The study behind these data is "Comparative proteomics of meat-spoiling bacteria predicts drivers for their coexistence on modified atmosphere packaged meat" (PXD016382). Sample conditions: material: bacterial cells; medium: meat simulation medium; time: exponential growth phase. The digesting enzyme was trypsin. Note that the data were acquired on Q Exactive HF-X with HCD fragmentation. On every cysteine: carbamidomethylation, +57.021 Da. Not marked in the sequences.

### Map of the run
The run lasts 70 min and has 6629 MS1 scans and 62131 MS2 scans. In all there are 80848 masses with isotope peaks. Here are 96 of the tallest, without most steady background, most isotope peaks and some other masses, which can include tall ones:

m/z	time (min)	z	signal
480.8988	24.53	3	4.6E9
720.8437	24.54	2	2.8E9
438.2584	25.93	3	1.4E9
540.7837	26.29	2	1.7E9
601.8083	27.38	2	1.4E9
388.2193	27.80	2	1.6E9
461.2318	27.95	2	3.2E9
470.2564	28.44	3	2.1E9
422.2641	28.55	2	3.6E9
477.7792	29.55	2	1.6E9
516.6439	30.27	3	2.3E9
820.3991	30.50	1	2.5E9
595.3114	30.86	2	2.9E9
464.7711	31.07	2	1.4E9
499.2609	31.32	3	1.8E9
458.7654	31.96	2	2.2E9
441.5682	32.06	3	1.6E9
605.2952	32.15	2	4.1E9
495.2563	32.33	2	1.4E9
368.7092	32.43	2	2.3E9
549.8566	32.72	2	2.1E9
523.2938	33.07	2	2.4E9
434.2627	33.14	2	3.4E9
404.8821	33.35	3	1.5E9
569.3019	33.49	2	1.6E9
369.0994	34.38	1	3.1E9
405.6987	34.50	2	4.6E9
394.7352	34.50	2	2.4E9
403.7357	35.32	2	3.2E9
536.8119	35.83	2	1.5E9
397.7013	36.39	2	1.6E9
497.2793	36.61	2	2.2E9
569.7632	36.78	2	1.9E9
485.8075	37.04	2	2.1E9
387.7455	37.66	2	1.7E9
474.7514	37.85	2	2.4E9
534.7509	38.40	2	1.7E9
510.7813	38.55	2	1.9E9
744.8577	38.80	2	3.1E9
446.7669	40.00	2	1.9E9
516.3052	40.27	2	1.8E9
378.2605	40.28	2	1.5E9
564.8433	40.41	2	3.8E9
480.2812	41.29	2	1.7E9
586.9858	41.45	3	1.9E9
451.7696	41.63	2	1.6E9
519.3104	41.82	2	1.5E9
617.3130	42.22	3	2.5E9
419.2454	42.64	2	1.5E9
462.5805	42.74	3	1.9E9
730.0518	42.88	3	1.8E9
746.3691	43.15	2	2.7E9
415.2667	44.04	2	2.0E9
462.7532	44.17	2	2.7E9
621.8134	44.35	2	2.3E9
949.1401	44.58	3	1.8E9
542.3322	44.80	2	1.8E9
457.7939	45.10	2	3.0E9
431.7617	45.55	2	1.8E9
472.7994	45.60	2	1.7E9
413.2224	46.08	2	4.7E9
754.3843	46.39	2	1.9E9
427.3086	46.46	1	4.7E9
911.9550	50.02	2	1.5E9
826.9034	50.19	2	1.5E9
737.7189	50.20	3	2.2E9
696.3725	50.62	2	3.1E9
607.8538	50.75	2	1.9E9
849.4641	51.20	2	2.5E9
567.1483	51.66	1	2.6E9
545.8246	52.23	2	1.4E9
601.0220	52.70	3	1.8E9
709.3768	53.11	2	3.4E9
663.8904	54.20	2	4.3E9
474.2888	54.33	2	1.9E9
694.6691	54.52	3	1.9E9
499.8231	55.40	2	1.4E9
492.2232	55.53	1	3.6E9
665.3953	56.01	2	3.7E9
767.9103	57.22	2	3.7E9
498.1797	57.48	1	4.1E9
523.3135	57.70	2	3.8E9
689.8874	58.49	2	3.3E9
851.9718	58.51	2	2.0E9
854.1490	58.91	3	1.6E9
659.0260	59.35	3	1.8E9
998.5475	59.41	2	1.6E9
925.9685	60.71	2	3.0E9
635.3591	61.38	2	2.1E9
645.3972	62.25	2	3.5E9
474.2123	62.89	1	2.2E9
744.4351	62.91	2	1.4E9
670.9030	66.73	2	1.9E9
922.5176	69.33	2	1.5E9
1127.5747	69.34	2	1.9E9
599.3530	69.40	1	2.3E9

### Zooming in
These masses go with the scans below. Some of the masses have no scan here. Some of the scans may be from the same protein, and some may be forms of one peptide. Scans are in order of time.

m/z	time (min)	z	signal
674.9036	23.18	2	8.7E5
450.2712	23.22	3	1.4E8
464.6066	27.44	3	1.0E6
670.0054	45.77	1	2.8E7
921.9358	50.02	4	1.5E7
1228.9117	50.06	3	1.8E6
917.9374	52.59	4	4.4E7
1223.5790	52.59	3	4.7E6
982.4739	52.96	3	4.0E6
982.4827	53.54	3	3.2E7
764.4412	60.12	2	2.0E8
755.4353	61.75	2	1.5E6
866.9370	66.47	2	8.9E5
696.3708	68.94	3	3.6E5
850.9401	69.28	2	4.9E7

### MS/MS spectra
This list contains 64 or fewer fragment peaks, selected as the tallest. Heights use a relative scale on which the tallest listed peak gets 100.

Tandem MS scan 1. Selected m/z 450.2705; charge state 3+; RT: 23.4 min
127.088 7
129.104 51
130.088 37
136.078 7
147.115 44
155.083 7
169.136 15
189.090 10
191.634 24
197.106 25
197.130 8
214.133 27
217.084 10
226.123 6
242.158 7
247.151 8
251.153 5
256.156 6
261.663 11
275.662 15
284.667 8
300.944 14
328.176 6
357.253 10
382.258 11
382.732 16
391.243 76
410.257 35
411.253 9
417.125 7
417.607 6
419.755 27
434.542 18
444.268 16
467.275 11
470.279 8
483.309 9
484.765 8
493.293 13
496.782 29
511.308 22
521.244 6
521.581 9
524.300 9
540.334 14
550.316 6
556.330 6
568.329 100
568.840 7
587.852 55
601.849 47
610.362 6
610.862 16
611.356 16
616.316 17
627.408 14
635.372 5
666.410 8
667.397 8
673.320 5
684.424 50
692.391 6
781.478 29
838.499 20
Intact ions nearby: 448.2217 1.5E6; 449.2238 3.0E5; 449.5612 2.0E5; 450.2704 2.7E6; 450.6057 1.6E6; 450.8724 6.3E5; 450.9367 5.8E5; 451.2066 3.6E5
Match: GRPVTGPGNRPLK (99%)
Protein: DNA-directed RNA polymerase subunit beta' (rpoC, A0AAW9JXY1)
Fragment ions:
mz,ion
147.115,y1
357.253,y3
627.408,y5
684.424,y6
781.478,y7
391.243,y7++
838.499,y8
419.755,y8++
470.279,y9++
214.133,b2
410.257,b4
511.308,b5
256.156,b5++
568.329,b6
284.667,b6++
496.782,b10++
601.849,b12++
129.104,y1-H2O
130.088,y1-NH3
667.397,y6-NH3
382.732,y7-NH3++
197.106,b2-NH3
493.293,b5-H2O
247.151,b5-H2O++
550.316,b6-H2O
275.662,b6-H2O++
382.258,a4
483.309,a5
540.334,a6
444.268,p-H2O+++
127.088,int. GP-CO
155.083,int. GP
169.136,int. PV-CO
197.130,int. PV
328.176,int. GNR
635.372,int. PGNRPL

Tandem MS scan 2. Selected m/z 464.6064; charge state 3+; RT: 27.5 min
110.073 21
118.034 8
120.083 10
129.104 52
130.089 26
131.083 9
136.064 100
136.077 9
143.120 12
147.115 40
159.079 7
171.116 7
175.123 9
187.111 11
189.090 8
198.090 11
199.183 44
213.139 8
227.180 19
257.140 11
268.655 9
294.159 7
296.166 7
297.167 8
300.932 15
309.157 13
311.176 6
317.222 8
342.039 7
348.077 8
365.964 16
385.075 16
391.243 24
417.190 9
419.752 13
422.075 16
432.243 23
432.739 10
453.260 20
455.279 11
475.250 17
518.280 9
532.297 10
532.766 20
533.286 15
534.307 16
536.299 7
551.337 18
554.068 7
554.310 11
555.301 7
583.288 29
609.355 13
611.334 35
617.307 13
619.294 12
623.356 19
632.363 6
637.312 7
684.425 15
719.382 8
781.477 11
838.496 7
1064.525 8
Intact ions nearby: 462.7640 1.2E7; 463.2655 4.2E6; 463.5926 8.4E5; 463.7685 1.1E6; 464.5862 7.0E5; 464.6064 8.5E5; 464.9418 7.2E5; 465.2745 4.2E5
Against scan 1, the neutral mass is about 43.01 Da heavier. Shared peaks include scan 1's y1, y6, y7, y7++, y8 and y8++. Shifted by that mass, divided by the ion's charge: scan 1's b2 to 257.140, b4 to 453.260, b5 to 554.310, b6 to 611.334, b10++ to 518.280.
Match: [+43.0058]-GRPVTGPGNRPLK (75%); anything else (25%)
Protein: DNA-directed RNA polymerase subunit beta' (rpoC, A0AAW9JXY1), if the peptide is right
Fragment ions:
mz,ion
147.115,y1
684.425,y6
781.477,y7
391.243,y7++
838.496,y8
419.752,y8++
257.140,b2
453.260,b4
554.310,b5
611.334,b6
518.280,b10++
623.356,b12++
129.104,y1-H2O
130.089,y1-NH3
536.299,b5-H2O
268.655,b5-H2O++
297.167,b6-H2O++

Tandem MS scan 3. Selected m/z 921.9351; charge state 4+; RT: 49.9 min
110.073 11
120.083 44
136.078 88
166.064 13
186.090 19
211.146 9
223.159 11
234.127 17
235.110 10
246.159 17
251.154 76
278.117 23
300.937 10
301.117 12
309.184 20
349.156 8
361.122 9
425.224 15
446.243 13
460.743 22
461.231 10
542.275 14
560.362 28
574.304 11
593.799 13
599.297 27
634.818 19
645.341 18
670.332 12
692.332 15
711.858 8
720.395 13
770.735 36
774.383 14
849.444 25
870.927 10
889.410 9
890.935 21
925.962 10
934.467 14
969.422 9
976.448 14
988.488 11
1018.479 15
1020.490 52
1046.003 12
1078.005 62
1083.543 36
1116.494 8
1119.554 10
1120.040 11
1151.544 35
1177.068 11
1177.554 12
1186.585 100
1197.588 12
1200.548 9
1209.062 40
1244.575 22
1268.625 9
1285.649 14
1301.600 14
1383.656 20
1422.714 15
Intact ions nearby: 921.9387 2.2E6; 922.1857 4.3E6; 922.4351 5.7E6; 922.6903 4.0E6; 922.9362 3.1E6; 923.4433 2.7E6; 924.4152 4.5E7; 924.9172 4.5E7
Match: LHPLVCEAYNADFDGDQM[+15.9949]AVHVPLSDEAQAEAR (99%)
Protein: DNA-directed RNA polymerase subunit beta' (rpoC, A0AAW9JXY1)
Fragment ions:
mz,ion
246.159,y2
446.243,y4
574.304,y5
645.341,y6
774.383,y7
889.410,y8
976.448,y9
1186.585,y11
593.799,y11++
1285.649,y12
1422.714,y13
711.858,y13++
934.467,y17++
1020.490,y19++
1078.005,y20++
1151.544,y21++
1209.062,y22++
1244.575,y23++
1301.600,y24++
251.154,b2
560.362,b5
720.395,b6
849.444,b7
425.224,b7++
460.743,b8++
1083.543,b9
542.275,b9++
1197.588,b10
599.297,b10++
1268.625,b11
634.818,b11++
1383.656,b12
692.332,b12++
988.488,y19-CH4SO++
1046.003,y20-CH4SO++
1200.548,y22-NH3++
223.159,a2
186.090,int. NA
211.146,int. PL
235.110,int. AY
278.117,int. YN
301.117,int. NAD
349.156,int. AYN
361.122,int. CEA
670.332,int. PLVCEA
110.073,imm H
120.083,imm F
136.078,imm Y

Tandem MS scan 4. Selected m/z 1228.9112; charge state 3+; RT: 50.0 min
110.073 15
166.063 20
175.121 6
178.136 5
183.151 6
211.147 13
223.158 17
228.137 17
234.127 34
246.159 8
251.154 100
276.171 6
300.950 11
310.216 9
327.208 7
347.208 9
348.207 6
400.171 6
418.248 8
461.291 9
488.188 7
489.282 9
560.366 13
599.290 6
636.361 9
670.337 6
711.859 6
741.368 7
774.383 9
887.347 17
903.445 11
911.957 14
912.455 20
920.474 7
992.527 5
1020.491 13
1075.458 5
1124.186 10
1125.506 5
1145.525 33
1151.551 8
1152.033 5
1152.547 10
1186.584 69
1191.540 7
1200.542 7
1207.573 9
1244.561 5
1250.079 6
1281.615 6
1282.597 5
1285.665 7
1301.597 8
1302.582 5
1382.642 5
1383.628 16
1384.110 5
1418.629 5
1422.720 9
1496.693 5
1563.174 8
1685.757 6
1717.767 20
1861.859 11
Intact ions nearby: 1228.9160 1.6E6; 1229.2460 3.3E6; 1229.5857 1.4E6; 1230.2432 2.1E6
Same neutral mass as scan 3, at another charge and at about the same time. Recurring here: that scan's y11, y12, y13, y13++, y19++, y21++, y23++ and y24++.
Match: LHPLVCEAYNADFDGDQM[+15.9949]AVHVPLSDEAQAEAR (99%)
Protein: DNA-directed RNA polymerase subunit beta' (rpoC, A0AAW9JXY1)
Fragment ions:
mz,ion
175.121,y1
246.159,y2
774.383,y7
1186.584,y11
1285.665,y12
1422.720,y13
711.859,y13++
1020.491,y19++
1151.551,y21++
1244.561,y23++
1301.597,y24++
1418.629,y26++
1563.174,y28++
1717.767,y31++
1145.525,y31+++
251.154,b2
348.207,b3
461.291,b4
560.366,b5
920.474,b8
599.290,b10++
1383.628,b12
1200.542,b21++
1250.079,b22++
1685.757,b15-NH3
1191.540,b21-H2O++
223.158,a2
1207.573,p-CH4SO+++
183.151,int. PL-CO
211.147,int. PL
310.216,int. PLV
110.073,imm H

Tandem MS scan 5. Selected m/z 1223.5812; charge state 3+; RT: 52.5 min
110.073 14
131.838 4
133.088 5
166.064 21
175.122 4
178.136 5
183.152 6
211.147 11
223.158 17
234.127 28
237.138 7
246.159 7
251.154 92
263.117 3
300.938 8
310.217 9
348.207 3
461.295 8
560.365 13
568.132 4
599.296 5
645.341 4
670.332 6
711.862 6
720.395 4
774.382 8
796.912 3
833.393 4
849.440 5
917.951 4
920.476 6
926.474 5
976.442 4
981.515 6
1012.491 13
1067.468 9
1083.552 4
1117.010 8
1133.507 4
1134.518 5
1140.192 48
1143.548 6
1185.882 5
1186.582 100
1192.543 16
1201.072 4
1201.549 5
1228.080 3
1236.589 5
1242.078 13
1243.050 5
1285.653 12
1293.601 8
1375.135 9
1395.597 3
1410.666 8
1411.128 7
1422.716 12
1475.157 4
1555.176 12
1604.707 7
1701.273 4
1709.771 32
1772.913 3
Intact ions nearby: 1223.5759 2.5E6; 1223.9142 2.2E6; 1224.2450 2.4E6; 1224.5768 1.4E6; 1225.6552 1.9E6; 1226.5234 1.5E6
Against scan 3, the neutral mass is about 15.99 Da lighter. The peaks in common include that scan's y2, y6, y7, y9, y11, y12, y13 and y13++. Moved by the same mass, divided by the ion's charge: scan 3's y17++ to 926.474, y19++ to 1012.491, y21++ to 1143.548, y22++ to 1201.072, y23++ to 1236.589.
Match: LHPLVCEAYNADFDGDQMAVHVPLSDEAQAEAR (99%)
Protein: DNA-directed RNA polymerase subunit beta' (rpoC, A0AAW9JXY1)
Fragment ions:
mz,ion
175.122,y1
246.159,y2
645.341,y6
774.382,y7
976.442,y9
1186.582,y11
1285.653,y12
1422.716,y13
711.862,y13++
796.912,y15++
926.474,y17++
1012.491,y19++
1143.548,y21++
1201.072,y22++
1236.589,y23++
1293.601,y24++
1375.135,y25++
1410.666,y26++
1475.157,y27++
1555.176,y28++
1604.707,y29++
1709.771,y31++
1140.192,y31+++
1185.882,y32+++
251.154,b2
348.207,b3
461.295,b4
560.365,b5
720.395,b6
849.440,b7
920.476,b8
1083.552,b9
599.296,b10++
1192.543,b21++
1242.078,b22++
917.951,y17-NH3++
1701.273,y31-NH3++
223.158,a2
183.152,int. PL-CO
211.147,int. PL
237.138,int. VH
310.217,int. PLV
670.332,int. PLVCEA
110.073,imm H

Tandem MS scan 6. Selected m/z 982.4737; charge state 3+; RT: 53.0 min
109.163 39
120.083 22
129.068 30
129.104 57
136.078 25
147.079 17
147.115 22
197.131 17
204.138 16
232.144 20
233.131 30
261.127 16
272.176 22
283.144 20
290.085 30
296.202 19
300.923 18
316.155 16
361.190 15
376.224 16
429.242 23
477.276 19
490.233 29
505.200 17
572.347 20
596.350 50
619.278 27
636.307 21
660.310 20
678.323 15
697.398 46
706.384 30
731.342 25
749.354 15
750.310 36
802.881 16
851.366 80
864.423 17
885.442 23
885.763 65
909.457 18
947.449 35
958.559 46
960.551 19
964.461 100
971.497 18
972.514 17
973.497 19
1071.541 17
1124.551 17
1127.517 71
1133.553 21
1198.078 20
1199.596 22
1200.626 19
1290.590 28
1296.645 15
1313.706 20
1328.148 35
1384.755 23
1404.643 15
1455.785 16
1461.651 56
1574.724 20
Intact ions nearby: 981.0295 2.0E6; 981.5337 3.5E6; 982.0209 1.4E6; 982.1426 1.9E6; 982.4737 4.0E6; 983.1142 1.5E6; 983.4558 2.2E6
Match: DGKPVVTPSQDM[+15.9949]VLGNYYLTMEEEGR isolated at M+1 (98%)
Protein: DNA-directed RNA polymerase subunit beta' (rpoC, A0AAW9JXY1)
Fragment ions:
mz,ion
232.144,y2
361.190,y3
490.233,y4
619.278,y5
750.310,y6
851.366,y7
964.461,y8
1127.517,y9
1290.590,y10
1404.643,y11
1461.651,y12
731.342,y12++
1574.724,y13
596.350,b6
697.398,b7
636.307,b12++
909.457,b17++
283.144,b3-H2O
296.202,int. PVV
136.078,imm Y

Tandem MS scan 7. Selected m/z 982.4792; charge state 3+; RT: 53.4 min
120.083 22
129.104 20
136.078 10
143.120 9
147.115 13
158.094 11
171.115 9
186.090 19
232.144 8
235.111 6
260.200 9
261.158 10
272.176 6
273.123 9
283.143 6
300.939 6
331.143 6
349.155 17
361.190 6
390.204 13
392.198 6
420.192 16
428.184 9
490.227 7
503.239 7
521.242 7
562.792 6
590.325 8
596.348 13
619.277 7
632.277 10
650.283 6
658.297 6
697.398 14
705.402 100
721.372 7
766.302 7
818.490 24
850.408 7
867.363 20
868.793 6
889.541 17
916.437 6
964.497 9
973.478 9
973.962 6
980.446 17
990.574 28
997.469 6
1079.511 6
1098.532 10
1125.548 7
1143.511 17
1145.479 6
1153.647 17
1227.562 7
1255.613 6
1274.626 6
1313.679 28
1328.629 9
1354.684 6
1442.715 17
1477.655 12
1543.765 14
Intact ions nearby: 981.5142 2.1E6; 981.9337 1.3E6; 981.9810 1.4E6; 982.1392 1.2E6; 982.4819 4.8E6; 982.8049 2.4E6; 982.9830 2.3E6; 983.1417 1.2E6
Match: DGKPVVTPSQDMVLGNYYLTM[+15.9949]EEEGR isolated at M+1 (99%)
Protein: DNA-directed RNA polymerase subunit beta' (rpoC, A0AAW9JXY1)
Fragment ions:
mz,ion
232.144,y2
361.190,y3
490.227,y4
619.277,y5
867.363,y7
980.446,y8
1143.511,y9
1477.655,y12
596.348,b6
697.398,b7
562.792,b11++
1255.613,b12
1354.684,b13
158.094,y1-NH3
1079.511,y9-CH4SO
283.143,b3-H2O
428.184,int. PSQD
658.297,int. PSQDMV
136.078,imm Y

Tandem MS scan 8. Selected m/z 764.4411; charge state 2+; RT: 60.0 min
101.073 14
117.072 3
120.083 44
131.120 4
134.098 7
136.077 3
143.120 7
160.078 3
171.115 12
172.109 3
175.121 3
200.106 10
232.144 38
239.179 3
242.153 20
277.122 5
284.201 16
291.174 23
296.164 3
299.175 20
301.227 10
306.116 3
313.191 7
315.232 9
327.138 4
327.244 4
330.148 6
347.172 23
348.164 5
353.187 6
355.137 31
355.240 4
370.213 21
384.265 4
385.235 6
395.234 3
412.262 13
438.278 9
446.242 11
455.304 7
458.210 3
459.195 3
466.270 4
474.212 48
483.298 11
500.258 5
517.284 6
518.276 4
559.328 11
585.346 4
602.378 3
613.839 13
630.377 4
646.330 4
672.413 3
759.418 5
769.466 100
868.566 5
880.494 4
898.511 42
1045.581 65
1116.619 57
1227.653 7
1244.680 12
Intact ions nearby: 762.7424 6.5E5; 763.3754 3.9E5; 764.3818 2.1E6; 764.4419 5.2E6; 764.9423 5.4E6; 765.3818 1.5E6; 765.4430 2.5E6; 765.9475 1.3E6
Match: LGIQAFEPILVDGR (99%)
Protein: DNA-directed RNA polymerase subunit beta' (rpoC, A0AAW9JXY1)
Fragment ions:
mz,ion
175.121,y1
232.144,y2
347.172,y3
446.242,y4
559.328,y5
672.413,y6
769.466,y7
385.235,y7++
898.511,y8
1045.581,y9
1116.619,y10
1244.680,y11
171.115,b2
284.201,b3
412.262,b4
483.298,b5
759.418,b7
330.148,y3-NH3
880.494,y8-H2O
1227.653,y11-NH3
613.839,y11-H2O++
395.234,b4-NH3
466.270,b5-NH3
143.120,a2
384.265,a4
455.304,a5
172.109,int. QA-CO
200.106,int. QA
242.153,int. IQ
277.122,int. FE
299.175,int. GIQ
313.191,int. IQA
370.213,int. GIQA
101.073,imm Q
120.083,imm F

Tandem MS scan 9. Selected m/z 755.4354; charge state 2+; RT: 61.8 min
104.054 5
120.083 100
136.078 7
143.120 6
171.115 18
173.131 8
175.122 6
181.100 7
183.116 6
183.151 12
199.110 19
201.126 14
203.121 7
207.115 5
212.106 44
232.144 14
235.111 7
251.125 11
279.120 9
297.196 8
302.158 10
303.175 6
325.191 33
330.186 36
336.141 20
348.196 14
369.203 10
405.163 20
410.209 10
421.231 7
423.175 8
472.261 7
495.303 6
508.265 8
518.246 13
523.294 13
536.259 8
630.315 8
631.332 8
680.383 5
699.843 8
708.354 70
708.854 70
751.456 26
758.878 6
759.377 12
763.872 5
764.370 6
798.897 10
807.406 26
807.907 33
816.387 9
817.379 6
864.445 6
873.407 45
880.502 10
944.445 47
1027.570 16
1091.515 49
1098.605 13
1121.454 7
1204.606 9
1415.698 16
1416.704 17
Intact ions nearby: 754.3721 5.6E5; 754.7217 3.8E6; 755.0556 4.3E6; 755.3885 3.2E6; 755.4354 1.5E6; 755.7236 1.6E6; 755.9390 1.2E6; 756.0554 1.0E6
Relative to scan 8, the neutral mass is about 18.01 Da lighter. Shared peaks include that scan's b2, y1 and y2. Moved by the same mass: scan 8's y7 to 751.456, y8 to 880.502, y9 to 1027.570, y10 to 1098.605.
Match: LGIQAFEPILVD[-18.0106]GR (70%); anything else (30%)
Protein: DNA-directed RNA polymerase subunit beta' (rpoC, A0AAW9JXY1), if the peptide is right
Fragment ions:
mz,ion
175.122,y1
232.144,y2
751.456,y7
880.502,y8
1027.570,y9
1098.605,y10
171.115,b2
143.120,a2
120.083,imm F

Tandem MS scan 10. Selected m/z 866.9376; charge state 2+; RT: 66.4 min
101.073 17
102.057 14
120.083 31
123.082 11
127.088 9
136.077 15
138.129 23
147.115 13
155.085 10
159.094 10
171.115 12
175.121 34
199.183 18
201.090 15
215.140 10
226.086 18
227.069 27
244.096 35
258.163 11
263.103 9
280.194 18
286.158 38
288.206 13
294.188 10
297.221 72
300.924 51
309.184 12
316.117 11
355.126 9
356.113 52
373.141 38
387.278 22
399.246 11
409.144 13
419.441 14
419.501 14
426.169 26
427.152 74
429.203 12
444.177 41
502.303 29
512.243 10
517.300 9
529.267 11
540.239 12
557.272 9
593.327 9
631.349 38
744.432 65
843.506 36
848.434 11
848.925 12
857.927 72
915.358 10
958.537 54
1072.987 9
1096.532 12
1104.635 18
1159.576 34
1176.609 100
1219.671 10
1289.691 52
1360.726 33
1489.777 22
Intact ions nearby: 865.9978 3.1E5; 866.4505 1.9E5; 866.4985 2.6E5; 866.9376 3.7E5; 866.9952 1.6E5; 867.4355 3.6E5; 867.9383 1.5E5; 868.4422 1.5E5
Match: QDEAIW[+31.9898]DVLEDVIR (90%)
Protein: DNA-directed RNA polymerase subunit beta' (rpoC, A0AAW9JXY1)
Fragment ions:
mz,ion
175.121,y1
288.206,y2
387.278,y3
502.303,y4
631.349,y5
744.432,y6
843.506,y7
958.537,y8
1176.609,y9
1289.691,y10
1360.726,y11
1489.777,y12
244.096,b2
373.141,b3
444.177,b4
557.272,b5
1159.576,y9-NH3
226.086,b2-H2O
227.069,b2-NH3
355.126,b3-H2O
356.113,b3-NH3
426.169,b4-H2O
427.152,b4-NH3
540.239,b5-NH3
101.073,a1
529.267,a5
857.927,p-H2O++
201.090,int. EA
316.117,int. DEA
429.203,int. DEAI
102.057,imm E
159.094,imm W

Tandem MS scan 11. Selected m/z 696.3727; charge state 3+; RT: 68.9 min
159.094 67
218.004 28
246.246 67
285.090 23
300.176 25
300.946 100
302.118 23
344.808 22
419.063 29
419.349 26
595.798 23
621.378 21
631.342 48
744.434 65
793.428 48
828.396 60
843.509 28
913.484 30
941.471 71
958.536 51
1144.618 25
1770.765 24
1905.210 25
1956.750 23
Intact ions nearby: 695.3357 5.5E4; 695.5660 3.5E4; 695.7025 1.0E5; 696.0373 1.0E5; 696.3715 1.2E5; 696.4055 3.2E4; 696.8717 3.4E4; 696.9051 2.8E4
Match: IDRQDEAIWDVLEDVIR isolated at M+2 (90%)
Protein: DNA-directed RNA polymerase subunit beta' (rpoC, A0AAW9JXY1)
Fragment ions:
mz,ion
631.342,y5
744.434,y6
843.509,y7
958.536,y8
1144.618,y9
828.396,b7
941.471,b8
913.484,a8
300.176,int. IW
302.118,int. WD
159.094,imm W

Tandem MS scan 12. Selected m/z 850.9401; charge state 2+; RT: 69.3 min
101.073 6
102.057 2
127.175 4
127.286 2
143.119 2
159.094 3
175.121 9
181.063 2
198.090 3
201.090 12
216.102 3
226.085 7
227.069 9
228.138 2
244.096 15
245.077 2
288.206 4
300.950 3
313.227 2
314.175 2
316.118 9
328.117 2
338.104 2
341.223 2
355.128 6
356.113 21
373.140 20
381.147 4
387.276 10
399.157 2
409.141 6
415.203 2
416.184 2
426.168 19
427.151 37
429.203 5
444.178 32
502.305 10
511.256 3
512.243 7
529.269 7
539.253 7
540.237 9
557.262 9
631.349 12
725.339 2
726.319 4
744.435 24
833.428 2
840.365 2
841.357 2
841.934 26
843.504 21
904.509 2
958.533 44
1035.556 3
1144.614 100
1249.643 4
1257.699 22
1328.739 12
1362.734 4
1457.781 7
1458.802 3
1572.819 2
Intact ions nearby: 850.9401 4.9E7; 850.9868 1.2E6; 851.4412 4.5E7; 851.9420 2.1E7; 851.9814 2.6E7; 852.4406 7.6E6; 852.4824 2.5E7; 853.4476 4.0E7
Against scan 10, the neutral mass is about 31.99 Da lighter. Recurring here: scan 10's y1, y2, y3, y4, y5, y6, y7 and y8. Moved by the same mass: that scan's y9 to 1144.614, y10 to 1257.699, y11 to 1328.739, y12 to 1457.781.
Match: QDEAIWDVLEDVIR (99%)
Protein: DNA-directed RNA polymerase subunit beta' (rpoC, A0AAW9JXY1)
Fragment ions:
mz,ion
175.121,y1
288.206,y2
387.276,y3
502.305,y4
631.349,y5
744.435,y6
843.504,y7
958.533,y8
1144.614,y9
1257.699,y10
1328.739,y11
1457.781,y12
1572.819,y13
244.096,b2
373.140,b3
444.178,b4
557.262,b5
226.085,b2-H2O
227.069,b2-NH3
355.128,b3-H2O
356.113,b3-NH3
426.168,b4-H2O
427.151,b4-NH3
539.253,b5-H2O
540.237,b5-NH3
725.339,b6-H2O
726.319,b6-NH3
840.365,b7-H2O
101.073,a1
216.102,a2
416.184,a4
529.269,a5
841.934,p-H2O++
201.090,int. EA
314.175,int. EAI
316.118,int. DEA
415.203,int. IWD
429.203,int. DEAI
102.057,imm E
159.094,imm W

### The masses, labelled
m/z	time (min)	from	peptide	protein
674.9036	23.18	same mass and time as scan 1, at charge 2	GRPVTGPGNRPLK	rpoC
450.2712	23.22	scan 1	GRPVTGPGNRPLK	rpoC
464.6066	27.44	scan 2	[+43.0058]-GRPVTGPGNRPLK (uncertain)	rpoC, if the peptide is right
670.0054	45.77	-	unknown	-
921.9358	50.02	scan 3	LHPLVCEAYNADFDGDQM[+15.9949]AVHVPLSDEAQAEAR	rpoC
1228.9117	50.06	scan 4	LHPLVCEAYNADFDGDQM[+15.9949]AVHVPLSDEAQAEAR	rpoC
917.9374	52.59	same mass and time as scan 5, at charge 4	LHPLVCEAYNADFDGDQMAVHVPLSDEAQAEAR	rpoC
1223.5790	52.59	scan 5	LHPLVCEAYNADFDGDQMAVHVPLSDEAQAEAR	rpoC
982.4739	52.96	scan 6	DGKPVVTPSQDM[+15.9949]VLGNYYLTMEEEGR isolated at M+1	rpoC
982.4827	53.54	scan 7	DGKPVVTPSQDMVLGNYYLTM[+15.9949]EEEGR isolated at M+1	rpoC
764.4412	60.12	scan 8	LGIQAFEPILVDGR	rpoC
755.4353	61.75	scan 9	LGIQAFEPILVD[-18.0106]GR (uncertain)	rpoC, if the peptide is right
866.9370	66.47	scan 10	QDEAIW[+31.9898]DVLEDVIR	rpoC
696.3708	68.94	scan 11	IDRQDEAIWDVLEDVIR isolated at M+2	rpoC
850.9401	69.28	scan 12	QDEAIWDVLEDVIR	rpoC

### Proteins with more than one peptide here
- Scans 1, 3, 4, 5, 6, 7, 8, 10, 11 and 12: 6 peptides of DNA-directed RNA polymerase subunit beta' (rpoC, A0AAW9JXY1). These scans cover residues 302-314, 390-406, 421-434, 438-470 and 484-509 of its 1215 residues. Scans 2 and 9 may belong here too.